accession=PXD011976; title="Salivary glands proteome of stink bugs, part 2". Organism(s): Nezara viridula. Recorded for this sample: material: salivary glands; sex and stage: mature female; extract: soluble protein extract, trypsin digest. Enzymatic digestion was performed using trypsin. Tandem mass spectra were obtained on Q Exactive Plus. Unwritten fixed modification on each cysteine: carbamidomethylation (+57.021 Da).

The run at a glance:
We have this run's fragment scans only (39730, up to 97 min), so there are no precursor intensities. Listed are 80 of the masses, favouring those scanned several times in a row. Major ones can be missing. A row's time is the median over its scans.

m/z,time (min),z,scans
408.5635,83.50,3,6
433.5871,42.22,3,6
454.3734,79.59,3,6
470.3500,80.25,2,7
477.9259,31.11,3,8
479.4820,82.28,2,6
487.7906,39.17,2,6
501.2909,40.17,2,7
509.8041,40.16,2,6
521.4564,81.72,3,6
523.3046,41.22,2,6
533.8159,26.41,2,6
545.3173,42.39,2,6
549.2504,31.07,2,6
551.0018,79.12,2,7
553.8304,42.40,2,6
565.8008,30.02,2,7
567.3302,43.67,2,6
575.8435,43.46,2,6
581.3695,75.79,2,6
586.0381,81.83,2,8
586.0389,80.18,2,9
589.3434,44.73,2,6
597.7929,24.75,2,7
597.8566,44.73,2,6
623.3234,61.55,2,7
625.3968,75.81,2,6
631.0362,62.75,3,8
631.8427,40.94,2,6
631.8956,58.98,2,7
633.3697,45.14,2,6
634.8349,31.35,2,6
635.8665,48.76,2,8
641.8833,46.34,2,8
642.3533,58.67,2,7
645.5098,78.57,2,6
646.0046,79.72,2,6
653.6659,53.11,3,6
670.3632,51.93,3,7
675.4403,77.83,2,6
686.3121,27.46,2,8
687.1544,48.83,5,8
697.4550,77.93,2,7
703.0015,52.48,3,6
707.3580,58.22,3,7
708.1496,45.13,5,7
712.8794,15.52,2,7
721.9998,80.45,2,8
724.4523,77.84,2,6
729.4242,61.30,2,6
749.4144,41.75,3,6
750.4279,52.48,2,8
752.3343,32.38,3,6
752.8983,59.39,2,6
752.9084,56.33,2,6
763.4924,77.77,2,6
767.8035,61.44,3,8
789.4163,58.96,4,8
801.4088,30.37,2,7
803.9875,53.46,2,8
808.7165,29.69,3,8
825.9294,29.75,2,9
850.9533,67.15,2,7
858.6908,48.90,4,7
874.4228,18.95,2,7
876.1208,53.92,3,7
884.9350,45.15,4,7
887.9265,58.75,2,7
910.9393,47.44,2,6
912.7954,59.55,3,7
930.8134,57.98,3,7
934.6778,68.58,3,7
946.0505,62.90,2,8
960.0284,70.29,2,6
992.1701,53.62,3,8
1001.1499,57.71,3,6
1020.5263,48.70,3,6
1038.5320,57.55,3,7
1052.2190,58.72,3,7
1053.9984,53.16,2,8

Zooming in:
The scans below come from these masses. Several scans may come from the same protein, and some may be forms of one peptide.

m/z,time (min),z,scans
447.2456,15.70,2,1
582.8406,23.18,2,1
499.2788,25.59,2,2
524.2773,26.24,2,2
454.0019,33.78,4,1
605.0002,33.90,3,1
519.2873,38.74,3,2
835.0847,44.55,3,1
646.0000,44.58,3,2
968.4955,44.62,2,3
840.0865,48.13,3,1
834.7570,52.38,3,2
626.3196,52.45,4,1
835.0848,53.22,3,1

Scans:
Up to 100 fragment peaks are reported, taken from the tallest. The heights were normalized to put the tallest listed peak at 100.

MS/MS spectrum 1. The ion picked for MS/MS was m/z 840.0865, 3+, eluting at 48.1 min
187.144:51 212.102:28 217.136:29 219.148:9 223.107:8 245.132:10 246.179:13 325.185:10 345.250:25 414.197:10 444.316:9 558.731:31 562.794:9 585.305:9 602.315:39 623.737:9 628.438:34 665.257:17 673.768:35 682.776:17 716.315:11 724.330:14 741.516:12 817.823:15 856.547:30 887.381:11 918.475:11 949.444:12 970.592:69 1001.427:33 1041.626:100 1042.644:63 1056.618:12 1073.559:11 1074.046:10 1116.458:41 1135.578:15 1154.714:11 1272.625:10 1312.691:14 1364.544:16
Peaks accounted for: 246.179 y2, 345.250 y3, 444.316 y4, 628.438 y6, 741.516 y7, 856.547 y8, 970.592 y9, 1041.626 y10, 1154.714 y11, 724.330 b6, 887.381 b7, 1001.427 b8, 1116.458 b9, 558.731 b9 2+, 1364.544 b11, 682.776 b11 2+, 623.737 b10-NH3 2+, 673.768 b11-H2O 2+, 187.144 a2, 414.197 internal LAND
Matches:
  TIEHENYNDM[Oxidation]TLANDIALVVVK [very strong, 99%]
Source protein: Peptidase S1 domain-containing protein (NEZAVI_LOCUS1506, A0A9P0H1Y2)

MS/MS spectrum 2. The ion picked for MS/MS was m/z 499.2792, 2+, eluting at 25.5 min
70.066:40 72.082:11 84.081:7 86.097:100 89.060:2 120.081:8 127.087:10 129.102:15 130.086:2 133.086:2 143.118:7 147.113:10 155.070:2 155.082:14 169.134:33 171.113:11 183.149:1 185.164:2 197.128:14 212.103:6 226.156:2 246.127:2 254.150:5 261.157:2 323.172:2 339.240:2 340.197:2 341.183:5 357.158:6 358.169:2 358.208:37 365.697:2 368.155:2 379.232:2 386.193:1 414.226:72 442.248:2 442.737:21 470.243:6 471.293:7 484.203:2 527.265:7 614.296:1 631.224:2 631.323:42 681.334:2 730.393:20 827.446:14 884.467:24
Peaks accounted for: 147.113 y1, 261.157 y2, 358.208 y3, 471.293 y4, 631.323 y5, 730.393 y6, 365.697 y6 2+, 827.446 y7, 414.226 y7 2+, 884.467 y8, 442.737 y8 2+, 171.113 b2, 527.265 b5, 129.102 y1-H2O, 130.086 y1-NH3, 340.197 y3-H2O, 341.183 y3-NH3, 614.296 y5-NH3, 143.118 a2, 127.087 internal GP-CO, 155.082 internal GP, 169.134 internal PV-CO, 197.128 internal PV, 212.103 internal PN, 254.150 internal GPV, 357.158 internal PVC, 470.243 internal PVCL, 70.066 imm. P, 72.082 imm. V, 84.081 imm. K-NH3, 86.097 imm. L/I
Matches:
  IGPVCLPNK [very strong, 99%]
Source protein: Peptidase S1 domain-containing protein (NEZAVI_LOCUS1506, A0A9P0H1Y2)

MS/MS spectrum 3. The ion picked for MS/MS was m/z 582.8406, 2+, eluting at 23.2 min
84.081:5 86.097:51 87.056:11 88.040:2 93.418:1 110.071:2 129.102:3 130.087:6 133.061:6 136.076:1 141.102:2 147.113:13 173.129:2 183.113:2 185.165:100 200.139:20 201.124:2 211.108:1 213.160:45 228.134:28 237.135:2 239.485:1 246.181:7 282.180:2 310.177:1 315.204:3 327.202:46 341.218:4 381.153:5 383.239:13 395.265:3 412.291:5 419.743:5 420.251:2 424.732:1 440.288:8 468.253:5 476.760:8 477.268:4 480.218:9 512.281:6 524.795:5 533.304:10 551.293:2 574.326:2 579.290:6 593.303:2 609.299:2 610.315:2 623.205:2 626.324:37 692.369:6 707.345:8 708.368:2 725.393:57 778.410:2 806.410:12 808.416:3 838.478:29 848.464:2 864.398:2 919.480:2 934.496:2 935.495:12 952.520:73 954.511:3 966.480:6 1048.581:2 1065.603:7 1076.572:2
Peaks accounted for: 147.113 y1, 246.181 y2, 383.239 y3, 512.281 y4, 626.324 y5, 725.393 y6, 838.478 y7, 419.743 y7 2+, 952.520 y8, 476.760 y8 2+, 1065.603 y9, 533.304 y9 2+, 213.160 b2, 327.202 b3, 440.288 b4, 129.102 y1-H2O, 130.087 y1-NH3, 609.299 y5-NH3, 708.368 y6-NH3, 935.495 y8-NH3, 468.253 y8-NH3 2+, 1048.581 y9-NH3, 524.795 y9-NH3 2+, 310.177 b3-NH3, 185.165 a2, 412.291 a4, 574.326 precursor-NH3 2+, 200.139 internal LN-CO, 228.134 internal LN, 237.135 internal HV, 341.218 internal LNL, 381.153 internal NEH, 480.218 internal VNEH, 84.081 imm. K-NH3, 86.097 imm. L/I, 87.056 imm. N, 110.071 imm. H
Matches:
  VLNLVNEHVK [very strong, 99%]
Source protein: Peptidase S1 domain-containing protein (NEZAVI_LOCUS1506, A0A9P0H1Y2)

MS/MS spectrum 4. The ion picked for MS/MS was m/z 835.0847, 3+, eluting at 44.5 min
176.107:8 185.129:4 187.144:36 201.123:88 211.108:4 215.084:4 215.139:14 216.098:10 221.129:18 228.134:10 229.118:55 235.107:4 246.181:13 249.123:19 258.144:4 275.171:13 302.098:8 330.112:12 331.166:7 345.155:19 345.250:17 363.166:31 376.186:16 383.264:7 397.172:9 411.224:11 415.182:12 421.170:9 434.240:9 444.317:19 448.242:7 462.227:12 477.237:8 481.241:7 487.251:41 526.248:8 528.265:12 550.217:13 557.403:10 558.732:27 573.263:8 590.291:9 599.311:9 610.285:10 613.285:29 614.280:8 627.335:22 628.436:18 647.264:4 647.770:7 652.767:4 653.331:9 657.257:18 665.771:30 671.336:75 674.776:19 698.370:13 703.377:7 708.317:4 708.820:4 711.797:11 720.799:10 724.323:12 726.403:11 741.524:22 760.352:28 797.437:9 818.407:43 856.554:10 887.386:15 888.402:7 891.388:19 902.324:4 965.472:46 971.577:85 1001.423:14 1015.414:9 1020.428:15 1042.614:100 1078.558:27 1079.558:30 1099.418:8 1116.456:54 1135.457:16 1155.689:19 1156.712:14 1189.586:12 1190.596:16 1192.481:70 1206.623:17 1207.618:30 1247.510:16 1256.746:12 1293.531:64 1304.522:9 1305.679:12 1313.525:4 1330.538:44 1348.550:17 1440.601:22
Relative to scan 1, this peptide measures about 15.01 Da lighter. The peaks in common include that scan's b9, b9 2+, y2, y3, y4, y6, y7 and y8.
Peaks accounted for: 246.181 y2, 345.250 y3, 444.317 y4, 557.403 y5, 628.436 y6, 741.524 y7, 856.554 y8, 971.577 y9, 1042.614 y10, 1155.689 y11, 1256.746 y12, 215.139 b2, 481.241 b4, 610.285 b5, 724.323 b6, 887.386 b7, 1001.423 b8, 1116.456 b9, 558.732 b9 2+, 1247.510 b10, 1348.550 b11, 674.776 b11 2+, 1099.418 b9-NH3, 550.217 b9-NH3 2+, 1330.538 b11-H2O, 665.771 b11-H2O 2+, 187.144 a2, 302.098 internal AN[Deamidated]D, 383.264 internal ALVV, 415.182 internal LAN[Deamidated]D
Matches:
  TIEHENYNDMTLAN[Deamidated]DIALVVVK [very strong, 99%]
Source protein: Peptidase S1 domain-containing protein (NEZAVI_LOCUS1506, A0A9P0H1Y2)

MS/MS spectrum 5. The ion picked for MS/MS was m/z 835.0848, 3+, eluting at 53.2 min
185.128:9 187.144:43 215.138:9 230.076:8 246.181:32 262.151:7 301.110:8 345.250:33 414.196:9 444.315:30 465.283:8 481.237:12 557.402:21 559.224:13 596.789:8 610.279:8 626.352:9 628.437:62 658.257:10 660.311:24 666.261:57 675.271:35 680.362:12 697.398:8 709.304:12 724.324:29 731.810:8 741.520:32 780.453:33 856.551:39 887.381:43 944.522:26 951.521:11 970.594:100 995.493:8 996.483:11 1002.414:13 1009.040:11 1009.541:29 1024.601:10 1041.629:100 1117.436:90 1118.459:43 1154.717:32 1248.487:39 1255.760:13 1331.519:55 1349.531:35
Same precursor as scan 4, but 9 min later. A modification may sit on another residue here, which would move the fragments between the two sites. Recurring here: scan 4's b7, y2, y3, y4, y5, y6, y7 and y8.
Peaks accounted for: 246.181 y2, 345.250 y3, 444.315 y4, 557.402 y5, 628.437 y6, 741.520 y7, 856.551 y8, 970.594 y9, 1041.629 y10, 1154.717 y11, 1255.760 y12, 215.138 b2, 481.237 b4, 610.279 b5, 724.324 b6, 887.381 b7, 1002.414 b8, 1117.436 b9, 559.224 b9 2+, 1248.487 b10, 1349.531 b11, 675.271 b11 2+, 731.810 b12 2+, 1024.601 y10-NH3, 1331.519 b11-H2O, 666.261 b11-H2O 2+, 187.144 a2, 185.128 internal LA, 230.076 internal ND, 414.196 internal LAND
Matches:
  TIEHENYN[Deamidated]DMTLANDIALVVVK [very strong, 98%]
Source protein: Peptidase S1 domain-containing protein (NEZAVI_LOCUS1506, A0A9P0H1Y2)

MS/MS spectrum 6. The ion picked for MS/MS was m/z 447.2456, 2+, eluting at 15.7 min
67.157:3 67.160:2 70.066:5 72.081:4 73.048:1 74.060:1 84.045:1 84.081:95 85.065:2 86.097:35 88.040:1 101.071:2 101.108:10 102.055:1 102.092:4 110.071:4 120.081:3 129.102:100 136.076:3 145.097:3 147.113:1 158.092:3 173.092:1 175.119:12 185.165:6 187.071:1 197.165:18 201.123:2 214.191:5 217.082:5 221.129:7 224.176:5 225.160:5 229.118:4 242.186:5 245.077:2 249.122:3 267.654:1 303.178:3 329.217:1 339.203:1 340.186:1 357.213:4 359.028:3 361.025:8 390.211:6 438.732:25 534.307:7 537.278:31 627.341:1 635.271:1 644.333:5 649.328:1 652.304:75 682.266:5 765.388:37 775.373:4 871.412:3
Peaks accounted for: 175.119 y1, 303.178 y2, 390.211 y3, 537.278 y4, 652.304 y5, 765.388 y6, 242.186 b2, 357.213 b3, 158.092 y1-NH3, 224.176 b2-H2O, 225.160 b2-NH3, 339.203 b3-H2O, 340.186 b3-NH3, 101.108 a1, 214.191 a2, 329.217 a3, 438.732 precursor-NH3 2+, 201.123 internal ID-CO, 229.118 internal ID, 84.045 imm. Q-NH3, 84.081 imm. K-NH3, 86.097 imm. L/I, 88.040 imm. D, 101.071 imm. Q, 120.081 imm. F
Matches:
  KIDFSQR [very strong, 99%]
Source protein: Peptidase S1 domain-containing protein (NEZAVI_LOCUS1506, A0A9P0H1Y2)

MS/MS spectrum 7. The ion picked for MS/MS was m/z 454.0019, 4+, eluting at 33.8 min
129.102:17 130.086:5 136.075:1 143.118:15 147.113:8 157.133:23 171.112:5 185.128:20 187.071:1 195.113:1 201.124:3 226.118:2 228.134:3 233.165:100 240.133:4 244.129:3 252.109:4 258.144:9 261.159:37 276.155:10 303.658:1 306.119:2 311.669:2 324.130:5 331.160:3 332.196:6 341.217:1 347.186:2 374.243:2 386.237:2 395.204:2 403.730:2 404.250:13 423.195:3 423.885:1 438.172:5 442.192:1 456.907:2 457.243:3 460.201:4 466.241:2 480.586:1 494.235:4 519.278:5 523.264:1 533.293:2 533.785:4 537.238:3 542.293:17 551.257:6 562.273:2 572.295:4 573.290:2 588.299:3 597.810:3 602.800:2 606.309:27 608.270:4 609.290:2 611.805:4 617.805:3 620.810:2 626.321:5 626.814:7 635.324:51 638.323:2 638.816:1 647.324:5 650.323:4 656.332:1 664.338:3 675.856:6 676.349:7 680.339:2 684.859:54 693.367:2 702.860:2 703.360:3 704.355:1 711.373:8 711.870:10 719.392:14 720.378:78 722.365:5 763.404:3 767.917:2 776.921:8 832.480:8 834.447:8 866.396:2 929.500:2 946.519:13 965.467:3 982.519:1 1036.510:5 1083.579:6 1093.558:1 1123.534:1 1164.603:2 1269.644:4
Peaks accounted for: 147.113 y1, 276.155 y2, 404.250 y3, 519.278 y4, 606.309 y5, 303.658 y5 2+, 719.392 y6, 832.480 y7, 946.519 y8, 1083.579 y9, 542.293 y9 2+, 1269.644 y11, 635.324 y11 2+, 423.885 y11 3+, 684.859 y12 2+, 456.907 y12 3+, 720.378 y13 2+, 480.586 y13 3+, 776.921 y14 2+, 261.159 b2, 374.243 b3, 129.102 y1-H2O, 130.086 y1-NH3, 258.144 y2-H2O, 386.237 y3-H2O, 588.299 y5-H2O, 929.500 y8-NH3, 533.293 y9-H2O 2+, 533.785 y9-NH3 2+, 597.810 y10-H2O 2+, 626.321 y11-H2O 2+, 626.814 y11-NH3 2+, 675.856 y12-H2O 2+, 676.349 y12-NH3 2+, 711.373 y13-H2O 2+, 711.870 y13-NH3 2+, 767.917 y14-H2O 2+, 233.165 a2, 143.118 internal AV-CO, 157.133 internal LA-CO, 171.112 internal AV, 185.128 internal LA, 187.071 internal GE, 201.124 internal LS, 228.134 internal NL, 244.129 internal DK, 252.109 internal HN, 306.119 internal GEH-H2O, 324.130 internal GEH, 331.160 internal SDK, 332.196 internal FLA, 341.217 internal NLL, 423.195 internal VGEH, 438.172 internal GEHN, 460.201 internal SDKE, 494.235 internal EHNL, 457.243 y12 3+ iso1
Matches:
  IFLAVGEHNLLSDKEK [very strong, 99%]
Source protein: Peptidase S1 domain-containing protein (NEZAVI_LOCUS1506, A0A9P0H1Y2)

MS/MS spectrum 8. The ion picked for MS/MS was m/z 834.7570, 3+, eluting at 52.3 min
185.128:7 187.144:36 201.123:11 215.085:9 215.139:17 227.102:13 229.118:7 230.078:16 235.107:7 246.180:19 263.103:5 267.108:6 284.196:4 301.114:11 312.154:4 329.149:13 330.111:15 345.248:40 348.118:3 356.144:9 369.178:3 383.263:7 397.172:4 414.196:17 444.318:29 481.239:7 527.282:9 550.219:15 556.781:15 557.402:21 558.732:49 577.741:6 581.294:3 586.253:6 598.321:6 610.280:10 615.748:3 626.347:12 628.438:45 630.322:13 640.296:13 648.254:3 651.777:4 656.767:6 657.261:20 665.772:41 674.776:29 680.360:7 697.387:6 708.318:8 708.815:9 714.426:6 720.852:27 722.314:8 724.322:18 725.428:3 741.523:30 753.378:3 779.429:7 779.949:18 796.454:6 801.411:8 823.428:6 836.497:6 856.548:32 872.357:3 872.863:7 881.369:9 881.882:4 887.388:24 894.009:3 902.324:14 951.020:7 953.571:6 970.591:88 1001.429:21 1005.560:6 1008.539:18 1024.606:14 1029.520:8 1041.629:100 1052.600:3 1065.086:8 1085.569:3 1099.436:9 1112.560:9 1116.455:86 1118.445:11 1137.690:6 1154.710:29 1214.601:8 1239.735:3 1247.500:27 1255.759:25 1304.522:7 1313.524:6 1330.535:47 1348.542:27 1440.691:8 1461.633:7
Compared with scan 4, this peptide measures about 0.98 Da lighter. The peaks in common include that scan's b11 2+, y2, y3, y4, y5, y6, y7 and y8. Shifted by that mass: that scan's y9 to 970.591, y10 to 1041.629, y11 to 1154.710, y12 to 1255.759.
Peaks accounted for: 246.180 y2, 345.248 y3, 444.318 y4, 557.402 y5, 628.438 y6, 741.523 y7, 856.548 y8, 970.591 y9, 1041.629 y10, 1154.710 y11, 1255.759 y12, 215.139 b2, 481.239 b4, 610.280 b5, 724.322 b6, 887.388 b7, 1001.429 b8, 1116.455 b9, 558.732 b9 2+, 1247.500 b10, 1348.542 b11, 674.776 b11 2+, 1461.633 b12, 881.369 b15 2+, 953.571 y9-NH3, 1024.606 y10-NH3, 1137.690 y11-NH3, 1099.436 b9-NH3, 550.219 b9-NH3 2+, 1330.535 b11-H2O, 665.772 b11-H2O 2+, 722.314 b12-H2O 2+, 872.863 b15-NH3 2+, 187.144 a2, 185.128 internal LA, 201.123 internal DI-CO, 229.118 internal DI, 230.078 internal ND, 267.108 internal EH, 284.196 internal ALV, 301.114 internal AND, 383.263 internal ALVV, 414.196 internal LAND
Matches:
  TIEHENYNDMTLANDIALVVVK [very strong, 99%]
Source protein: Peptidase S1 domain-containing protein (NEZAVI_LOCUS1506, A0A9P0H1Y2)

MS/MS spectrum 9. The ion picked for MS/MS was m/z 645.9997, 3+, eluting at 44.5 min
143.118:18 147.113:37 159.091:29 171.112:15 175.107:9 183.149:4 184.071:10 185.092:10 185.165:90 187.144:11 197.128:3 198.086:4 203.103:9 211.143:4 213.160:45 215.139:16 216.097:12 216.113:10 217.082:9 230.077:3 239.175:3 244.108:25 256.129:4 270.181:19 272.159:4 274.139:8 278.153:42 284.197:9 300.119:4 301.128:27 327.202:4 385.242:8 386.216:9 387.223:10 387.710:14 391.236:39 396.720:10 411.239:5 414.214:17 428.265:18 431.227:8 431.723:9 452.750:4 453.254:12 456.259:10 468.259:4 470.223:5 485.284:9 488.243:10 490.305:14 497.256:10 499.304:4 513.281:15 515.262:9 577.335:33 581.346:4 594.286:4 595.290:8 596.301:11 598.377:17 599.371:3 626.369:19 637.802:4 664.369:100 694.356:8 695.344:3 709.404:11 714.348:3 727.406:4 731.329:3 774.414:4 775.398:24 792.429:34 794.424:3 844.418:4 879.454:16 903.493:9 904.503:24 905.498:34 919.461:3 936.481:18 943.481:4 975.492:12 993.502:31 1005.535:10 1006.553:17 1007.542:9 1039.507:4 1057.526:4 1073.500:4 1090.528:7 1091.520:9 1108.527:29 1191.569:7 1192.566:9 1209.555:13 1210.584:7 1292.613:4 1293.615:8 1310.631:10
Peaks accounted for: 147.113 y1, 278.153 y2, 391.236 y3, 490.305 y4, 577.335 y5, 664.369 y6, 792.429 y7, 396.720 y7 2+, 879.454 y8, 936.481 y9, 993.502 y10, 497.256 y10 2+, 1108.527 y11, 1310.631 y13, 213.160 b2, 270.181 b3, 456.259 b4, 513.281 b5, 626.369 b6, 727.406 b7, 943.481 b9, 1057.526 b11, 774.414 y7-H2O, 775.398 y7-NH3, 387.710 y7-H2O 2+, 431.227 y8-H2O 2+, 431.723 y8-NH3 2+, 919.461 y9-NH3, 975.492 y10-H2O, 488.243 y10-H2O 2+, 1090.528 y11-H2O, 1091.520 y11-NH3, 1191.569 y12-H2O, 1192.566 y12-NH3, 1292.613 y13-H2O, 1293.615 y13-NH3, 709.404 b7-H2O, 1039.507 b11-H2O, 185.165 a2, 428.265 a4, 485.284 a5, 143.118 internal LG-CO, 171.112 internal LG, 175.107 internal TT-CO, 185.092 internal TT-H2O, 187.144 internal LT-CO, 197.128 internal LT-H2O, 198.086 internal SQ-H2O, 203.103 internal TT, 215.139 internal LT, 216.097 internal SQ, 216.113 internal GW-CO, 217.082 internal TD, 230.077 internal DGG, 244.108 internal GW, 256.129 internal SSV-H2O, 272.159 internal GLT, 274.139 internal SSV, 301.128 internal GWG, 387.223 internal SSVL, 414.214 internal LGWG, 159.091 imm. W
Matches:
  VLGWGLTTDGGSQSSVLMK [very strong, 99%]
Source protein: Peptidase S1 domain-containing protein (NEZAVI_LOCUS1506, A0A9P0H1Y2)

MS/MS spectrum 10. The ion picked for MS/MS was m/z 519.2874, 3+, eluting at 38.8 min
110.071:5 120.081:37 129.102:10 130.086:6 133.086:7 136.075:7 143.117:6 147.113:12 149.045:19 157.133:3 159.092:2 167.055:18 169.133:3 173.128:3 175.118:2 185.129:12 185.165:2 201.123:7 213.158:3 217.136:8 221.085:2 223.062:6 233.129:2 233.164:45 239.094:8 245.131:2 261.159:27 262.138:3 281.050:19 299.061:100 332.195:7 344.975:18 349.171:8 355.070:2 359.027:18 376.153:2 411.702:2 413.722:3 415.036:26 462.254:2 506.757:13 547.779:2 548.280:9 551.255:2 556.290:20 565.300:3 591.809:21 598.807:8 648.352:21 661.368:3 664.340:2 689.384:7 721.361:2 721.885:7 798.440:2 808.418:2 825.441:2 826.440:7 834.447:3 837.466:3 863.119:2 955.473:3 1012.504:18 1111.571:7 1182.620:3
Compared with scan 7, this peptide measures about 257.14 Da lighter. The peaks in common include scan 7's b2 and y1. Moved by the same mass: scan 7's y4 to 262.138 (y2 here), y5 to 349.171 (y3 here), y6 to 462.254 (y4 here), y8 to 689.384 (y6 here), y9 to 826.440 (y7 here).
Peaks accounted for: 147.113 y1, 262.138 y2, 349.171 y3, 462.254 y4, 689.384 y6, 826.440 y7, 413.722 y7 2+, 955.473 y8, 1012.504 y9, 506.757 y9 2+, 1111.571 y10, 556.290 y10 2+, 1182.620 y11, 591.809 y11 2+, 648.352 y12 2+, 721.885 y13 2+, 261.159 b2, 129.102 y1-H2O, 130.086 y1-NH3, 547.779 y10-NH3 2+, 233.164 a2, 157.133 internal LA-CO, 173.128 internal LS-CO, 185.129 internal LA, 201.123 internal LS, 332.195 internal FLA, 110.071 imm. H, 120.081 imm. F
Matches:
  IFLAVGEHNLLSDK [very strong, 99%]
Source protein: Peptidase S1 domain-containing protein (NEZAVI_LOCUS1506, A0A9P0H1Y2)

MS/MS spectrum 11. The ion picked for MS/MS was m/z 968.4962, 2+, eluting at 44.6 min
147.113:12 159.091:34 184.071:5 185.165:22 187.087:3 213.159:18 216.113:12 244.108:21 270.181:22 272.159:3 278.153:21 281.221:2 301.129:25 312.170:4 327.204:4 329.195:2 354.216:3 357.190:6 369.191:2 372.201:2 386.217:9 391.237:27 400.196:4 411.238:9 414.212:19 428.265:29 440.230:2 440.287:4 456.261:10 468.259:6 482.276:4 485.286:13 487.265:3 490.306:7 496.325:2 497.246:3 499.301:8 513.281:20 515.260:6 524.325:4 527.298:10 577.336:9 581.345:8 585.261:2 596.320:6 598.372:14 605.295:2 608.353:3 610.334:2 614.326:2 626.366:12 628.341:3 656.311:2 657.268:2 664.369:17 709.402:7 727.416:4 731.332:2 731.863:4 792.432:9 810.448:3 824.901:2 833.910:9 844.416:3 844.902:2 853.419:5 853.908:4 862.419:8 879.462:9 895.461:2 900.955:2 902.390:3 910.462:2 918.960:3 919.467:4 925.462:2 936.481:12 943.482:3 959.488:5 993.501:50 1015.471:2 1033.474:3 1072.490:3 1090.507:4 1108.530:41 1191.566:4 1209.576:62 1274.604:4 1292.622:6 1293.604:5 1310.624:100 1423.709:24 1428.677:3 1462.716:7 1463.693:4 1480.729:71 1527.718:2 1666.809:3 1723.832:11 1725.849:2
The same neutral mass as scan 9, at another charge and at about the same time. Shared peaks include scan 9's y5, y6, y7, y8, y9, y10, y11 and y13.
Peaks accounted for: 147.113 y1, 278.153 y2, 391.237 y3, 490.306 y4, 577.336 y5, 664.369 y6, 792.432 y7, 879.462 y8, 936.481 y9, 993.501 y10, 1108.530 y11, 1209.576 y12, 605.295 y12 2+, 1310.624 y13, 1423.709 y14, 1480.729 y15, 1666.809 y16, 833.910 y16 2+, 1723.832 y17, 862.419 y17 2+, 918.960 y18 2+, 213.159 b2, 270.181 b3, 456.261 b4, 513.281 b5, 626.366 b6, 727.416 b7, 943.482 b9, 1191.566 y12-H2O, 1292.622 y13-H2O, 1293.604 y13-NH3, 1462.716 y15-H2O, 1463.693 y15-NH3, 731.863 y15-H2O 2+, 824.901 y16-H2O 2+, 853.419 y17-H2O 2+, 853.908 y17-NH3 2+, 608.353 b6-H2O, 709.402 b7-H2O, 810.448 b8-H2O, 1428.677 b15-H2O, 185.165 a2, 428.265 a4, 485.286 a5, 598.372 a6, 959.488 precursor-H2O 2+, 216.113 internal GW-CO, 244.108 internal GW, 272.159 internal GLT, 301.129 internal GWG, 357.190 internal LGW, 414.212 internal LGWG, 159.091 imm. W, 919.467 y18 2+ iso1
Matches:
  VLGWGLTTDGGSQSSVLMK [very strong, 99%]
Source protein: Peptidase S1 domain-containing protein (NEZAVI_LOCUS1506, A0A9P0H1Y2)

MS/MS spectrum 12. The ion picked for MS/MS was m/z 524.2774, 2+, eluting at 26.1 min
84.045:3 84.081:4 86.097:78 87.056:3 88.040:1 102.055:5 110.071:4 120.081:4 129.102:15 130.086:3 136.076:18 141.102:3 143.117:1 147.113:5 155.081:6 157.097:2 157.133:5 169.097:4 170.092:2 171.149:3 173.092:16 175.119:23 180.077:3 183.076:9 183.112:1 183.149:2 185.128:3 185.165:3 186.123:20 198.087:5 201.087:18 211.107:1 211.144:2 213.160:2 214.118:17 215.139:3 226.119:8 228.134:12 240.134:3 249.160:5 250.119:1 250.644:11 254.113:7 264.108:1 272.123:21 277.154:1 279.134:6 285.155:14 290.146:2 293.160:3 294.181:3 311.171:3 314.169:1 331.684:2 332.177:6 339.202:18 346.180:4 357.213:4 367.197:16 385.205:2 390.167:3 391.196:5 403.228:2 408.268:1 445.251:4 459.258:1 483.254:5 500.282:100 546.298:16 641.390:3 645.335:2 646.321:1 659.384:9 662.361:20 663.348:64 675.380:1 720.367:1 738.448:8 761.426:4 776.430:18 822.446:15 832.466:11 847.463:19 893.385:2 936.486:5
Peaks accounted for: 175.119 y1, 290.146 y2, 403.228 y3, 500.282 y4, 250.644 y4 2+, 663.348 y5, 332.177 y5 2+, 776.430 y6, 847.463 y7, 201.087 b2, 272.123 b3, 385.205 b4, 483.254 y4-NH3, 646.321 y5-NH3, 183.076 b2-H2O, 254.113 b3-H2O, 367.197 b4-H2O, 102.055 a1, 173.092 a2, 357.213 a4, 157.133 internal AL-CO, 183.149 internal PI-CO, 185.128 internal AL, 211.144 internal PI, 249.160 internal LY-CO, 277.154 internal LY, 84.045 imm. E-H2O, 86.097 imm. L/I, 88.040 imm. D, 136.076 imm. Y
Matches:
  EAALYPIDR [very strong, 99%]
Source protein: Peptidase S1 domain-containing protein (NEZAVI_LOCUS1506, A0A9P0H1Y2)

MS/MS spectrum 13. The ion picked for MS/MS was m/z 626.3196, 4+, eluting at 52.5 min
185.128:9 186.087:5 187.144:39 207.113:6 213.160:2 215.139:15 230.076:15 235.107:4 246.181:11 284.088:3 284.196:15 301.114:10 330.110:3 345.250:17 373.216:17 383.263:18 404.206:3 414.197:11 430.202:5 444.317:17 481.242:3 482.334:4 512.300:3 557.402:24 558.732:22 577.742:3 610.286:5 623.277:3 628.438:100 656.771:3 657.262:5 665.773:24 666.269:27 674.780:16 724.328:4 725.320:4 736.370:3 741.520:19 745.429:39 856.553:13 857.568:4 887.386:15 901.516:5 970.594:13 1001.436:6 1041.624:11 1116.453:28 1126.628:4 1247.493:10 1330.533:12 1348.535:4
The same neutral mass as scan 8, in a different charge state and at about the same time. Shared peaks include scan 8's y3, y4, y5, y6, y7, y8, y9 and y10.
Peaks accounted for: 246.181 y2, 345.250 y3, 444.317 y4, 557.402 y5, 628.438 y6, 741.520 y7, 856.553 y8, 970.594 y9, 1041.624 y10, 215.139 b2, 481.242 b4, 610.286 b5, 724.328 b6, 887.386 b7, 1001.436 b8, 1116.453 b9, 558.732 b9 2+, 1247.493 b10, 1348.535 b11, 674.780 b11 2+, 1330.533 b11-H2O, 665.773 b11-H2O 2+, 666.269 b11-NH3 2+, 187.144 a2, 185.128 internal LA, 186.087 internal AN, 213.160 internal LV, 230.076 internal ND, 284.196 internal ALV, 301.114 internal AND, 383.263 internal ALVV, 414.197 internal LAND
Matches:
  TIEHENYNDMTLANDIALVVVK [very strong, 99%]
Source protein: Peptidase S1 domain-containing protein (NEZAVI_LOCUS1506, A0A9P0H1Y2)

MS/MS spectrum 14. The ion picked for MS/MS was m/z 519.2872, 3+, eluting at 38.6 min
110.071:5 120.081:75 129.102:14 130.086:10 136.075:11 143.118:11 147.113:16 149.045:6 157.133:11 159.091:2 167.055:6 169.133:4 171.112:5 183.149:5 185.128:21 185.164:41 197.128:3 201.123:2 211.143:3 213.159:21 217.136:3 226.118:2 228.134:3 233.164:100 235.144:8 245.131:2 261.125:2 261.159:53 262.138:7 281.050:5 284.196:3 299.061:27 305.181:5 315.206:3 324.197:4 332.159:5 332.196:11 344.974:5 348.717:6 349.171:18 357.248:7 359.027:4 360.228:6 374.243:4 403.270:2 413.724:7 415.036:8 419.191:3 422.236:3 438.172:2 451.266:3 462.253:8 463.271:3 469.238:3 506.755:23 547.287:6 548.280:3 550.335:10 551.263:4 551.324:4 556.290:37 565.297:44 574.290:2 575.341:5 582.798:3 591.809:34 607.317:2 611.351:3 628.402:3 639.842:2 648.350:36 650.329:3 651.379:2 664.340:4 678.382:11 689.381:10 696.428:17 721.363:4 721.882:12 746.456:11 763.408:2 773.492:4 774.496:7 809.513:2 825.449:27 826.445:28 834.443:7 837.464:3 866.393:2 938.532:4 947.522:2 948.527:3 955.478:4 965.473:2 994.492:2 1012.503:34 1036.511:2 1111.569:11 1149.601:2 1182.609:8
The same precursor as scan 10 and at about the same time. Shared peaks include scan 10's y9, y9 2+, y10, y10 2+, y11, y11 2+, y12 2+ and y13 2+.
Peaks accounted for: 147.113 y1, 262.138 y2, 349.171 y3, 462.253 y4, 575.341 y5, 689.381 y6, 826.445 y7, 413.724 y7 2+, 955.478 y8, 1012.503 y9, 506.755 y9 2+, 1111.569 y10, 556.290 y10 2+, 1182.609 y11, 591.809 y11 2+, 648.350 y12 2+, 721.882 y13 2+, 261.159 b2, 374.243 b3, 129.102 y1-H2O, 130.086 y1-NH3, 469.238 y8-H2O 2+, 994.492 y9-H2O, 547.287 y10-H2O 2+, 582.798 y11-H2O 2+, 639.842 y12-NH3 2+, 233.164 a2, 143.118 internal AV-CO, 157.133 internal LA-CO, 171.112 internal AV, 185.128 internal LA, 228.134 internal NL, 284.196 internal LAV, 332.196 internal FLA, 438.172 internal GEHN, 110.071 imm. H, 120.081 imm. F
Matches:
  IFLAVGEHNLLSDK [very strong, 99%]
Source protein: Peptidase S1 domain-containing protein (NEZAVI_LOCUS1506, A0A9P0H1Y2)
Likely also present: VTWTVLYR, charge 2, m/z 519.29; its peaks: 201.123 b2, 451.266 y3, 550.335 y4, 651.379 y5, 837.464 y6

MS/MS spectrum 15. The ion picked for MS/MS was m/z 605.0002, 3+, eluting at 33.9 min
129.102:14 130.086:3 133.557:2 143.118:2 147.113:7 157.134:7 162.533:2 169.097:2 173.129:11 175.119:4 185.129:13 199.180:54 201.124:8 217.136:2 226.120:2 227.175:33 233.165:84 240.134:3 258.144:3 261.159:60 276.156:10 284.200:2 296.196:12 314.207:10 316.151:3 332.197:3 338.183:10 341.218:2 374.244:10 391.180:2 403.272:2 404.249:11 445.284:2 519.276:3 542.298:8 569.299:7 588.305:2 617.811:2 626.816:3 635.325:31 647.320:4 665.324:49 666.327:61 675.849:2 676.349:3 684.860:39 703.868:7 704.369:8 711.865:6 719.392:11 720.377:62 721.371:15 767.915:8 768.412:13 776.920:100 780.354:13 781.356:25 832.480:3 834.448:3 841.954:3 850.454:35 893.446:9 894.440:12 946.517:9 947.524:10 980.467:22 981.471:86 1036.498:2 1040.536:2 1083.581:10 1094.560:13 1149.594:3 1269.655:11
The same neutral mass as scan 7, at another charge and at about the same time. The peaks in common include that scan's y8, y9, y9 2+, y11, y11 2+, y12 2+, y13 2+ and y14 2+.
Peaks accounted for: 147.113 y1, 276.156 y2, 404.249 y3, 519.276 y4, 719.392 y6, 832.480 y7, 946.517 y8, 1083.581 y9, 542.298 y9 2+, 1269.655 y11, 635.325 y11 2+, 684.860 y12 2+, 720.377 y13 2+, 776.920 y14 2+, 850.454 y15 2+, 261.159 b2, 374.244 b3, 445.284 b4, 129.102 y1-H2O, 130.086 y1-NH3, 258.144 y2-H2O, 588.305 y5-H2O, 626.816 y11-NH3 2+, 675.849 y12-H2O 2+, 676.349 y12-NH3 2+, 711.865 y13-NH3 2+, 767.915 y14-H2O 2+, 768.412 y14-NH3 2+, 233.165 a2, 157.134 internal LA-CO, 173.129 internal LS-CO, 185.129 internal LA, 201.124 internal LS, 316.151 internal LSD, 332.197 internal FLA, 341.218 internal NLL, 947.524 y8 iso1
Matches:
  IFLAVGEHNLLSDKEK [very strong, 99%]
Source protein: Peptidase S1 domain-containing protein (NEZAVI_LOCUS1506, A0A9P0H1Y2)
Likely also present: ILSIDPTEYR, charge 2, m/z 603.82; its peaks: 175.119 y1, 227.175 b2, 314.207 b3, 338.183 y2, 665.324 y5, 780.354 y6, 980.467 y8

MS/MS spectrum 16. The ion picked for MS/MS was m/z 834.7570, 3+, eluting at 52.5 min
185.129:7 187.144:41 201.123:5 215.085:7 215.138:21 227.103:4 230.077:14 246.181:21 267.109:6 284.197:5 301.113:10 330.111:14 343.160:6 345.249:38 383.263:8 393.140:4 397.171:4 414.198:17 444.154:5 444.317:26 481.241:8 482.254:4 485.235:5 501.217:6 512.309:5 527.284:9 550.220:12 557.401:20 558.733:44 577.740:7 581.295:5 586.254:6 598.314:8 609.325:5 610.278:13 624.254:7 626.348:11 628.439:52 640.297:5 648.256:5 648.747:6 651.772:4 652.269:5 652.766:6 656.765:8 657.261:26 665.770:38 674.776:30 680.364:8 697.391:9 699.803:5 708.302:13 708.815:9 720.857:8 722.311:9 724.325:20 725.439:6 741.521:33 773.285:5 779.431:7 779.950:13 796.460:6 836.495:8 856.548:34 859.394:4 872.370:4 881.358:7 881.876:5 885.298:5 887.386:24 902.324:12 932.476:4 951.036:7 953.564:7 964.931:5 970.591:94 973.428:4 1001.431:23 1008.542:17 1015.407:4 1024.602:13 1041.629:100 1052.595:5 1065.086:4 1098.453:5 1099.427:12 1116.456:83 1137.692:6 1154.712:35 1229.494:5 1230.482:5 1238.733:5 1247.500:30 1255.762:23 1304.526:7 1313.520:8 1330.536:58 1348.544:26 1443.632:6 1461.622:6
Same precursor as scan 8 and at about the same time. Recurring here: that scan's y5, y6, y7, y8, y9, y10, y11 and y12.
Peaks accounted for: 246.181 y2, 345.249 y3, 444.317 y4, 557.401 y5, 628.439 y6, 741.521 y7, 856.548 y8, 970.591 y9, 1041.629 y10, 1154.712 y11, 1255.762 y12, 215.138 b2, 481.241 b4, 610.278 b5, 724.325 b6, 887.386 b7, 1001.431 b8, 501.217 b8 2+, 1116.456 b9, 558.733 b9 2+, 1247.500 b10, 624.254 b10 2+, 1348.544 b11, 674.776 b11 2+, 1461.622 b12, 973.428 b17 2+, 953.564 y9-NH3, 1024.602 y10-NH3, 512.309 y10-H2O 2+, 1137.692 y11-NH3, 1238.733 y12-NH3, 1098.453 b9-H2O, 1099.427 b9-NH3, 550.220 b9-NH3 2+, 1229.494 b10-H2O, 1330.536 b11-H2O, 665.770 b11-H2O 2+, 722.311 b12-H2O 2+, 872.370 b15-H2O 2+, 187.144 a2, 859.394 a7, 185.129 internal LA, 230.077 internal ND, 267.109 internal EH, 284.197 internal ALV, 301.113 internal AND, 343.160 internal NDI, 383.263 internal ALVV, 393.140 internal YND, 414.198 internal LAND
Matches:
  TIEHENYNDMTLANDIALVVVK [very strong, 99%]
Source protein: Peptidase S1 domain-containing protein (NEZAVI_LOCUS1506, A0A9P0H1Y2)

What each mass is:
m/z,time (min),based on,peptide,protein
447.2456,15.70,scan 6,KIDFSQR,Peptidase S1 domain-containing protein (A0A9P0H1Y2)
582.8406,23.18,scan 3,VLNLVNEHVK,Peptidase S1 domain-containing protein (A0A9P0H1Y2)
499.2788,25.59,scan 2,IGPVCLPNK,Peptidase S1 domain-containing protein (A0A9P0H1Y2)
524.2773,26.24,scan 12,EAALYPIDR,Peptidase S1 domain-containing protein (A0A9P0H1Y2)
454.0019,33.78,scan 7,IFLAVGEHNLLSDKEK,Peptidase S1 domain-containing protein (A0A9P0H1Y2)
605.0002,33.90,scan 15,IFLAVGEHNLLSDKEK,Peptidase S1 domain-containing protein (A0A9P0H1Y2)
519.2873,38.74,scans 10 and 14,IFLAVGEHNLLSDK,Peptidase S1 domain-containing protein (A0A9P0H1Y2)
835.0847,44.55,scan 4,TIEHENYNDMTLAN[Deamidated]DIALVVVK,Peptidase S1 domain-containing protein (A0A9P0H1Y2)
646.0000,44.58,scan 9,VLGWGLTTDGGSQSSVLMK,Peptidase S1 domain-containing protein (A0A9P0H1Y2)
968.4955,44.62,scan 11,VLGWGLTTDGGSQSSVLMK,Peptidase S1 domain-containing protein (A0A9P0H1Y2)
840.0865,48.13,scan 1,TIEHENYNDM[Oxidation]TLANDIALVVVK,Peptidase S1 domain-containing protein (A0A9P0H1Y2)
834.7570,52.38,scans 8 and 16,TIEHENYNDMTLANDIALVVVK,Peptidase S1 domain-containing protein (A0A9P0H1Y2)
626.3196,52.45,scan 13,TIEHENYNDMTLANDIALVVVK,Peptidase S1 domain-containing protein (A0A9P0H1Y2)
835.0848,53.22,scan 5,TIEHENYN[Deamidated]DMTLANDIALVVVK,Peptidase S1 domain-containing protein (A0A9P0H1Y2)

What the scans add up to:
- Scans 1, 2, 3, 4, 5, 6, 7, 8, 9, 10, 11, 12, 13, 14, 15 and 16: 8 peptides of Peptidase S1 domain-containing protein (NEZAVI_LOCUS1506, A0A9P0H1Y2). These scans cover residues 110-156 and 158-202 of its 308 residues.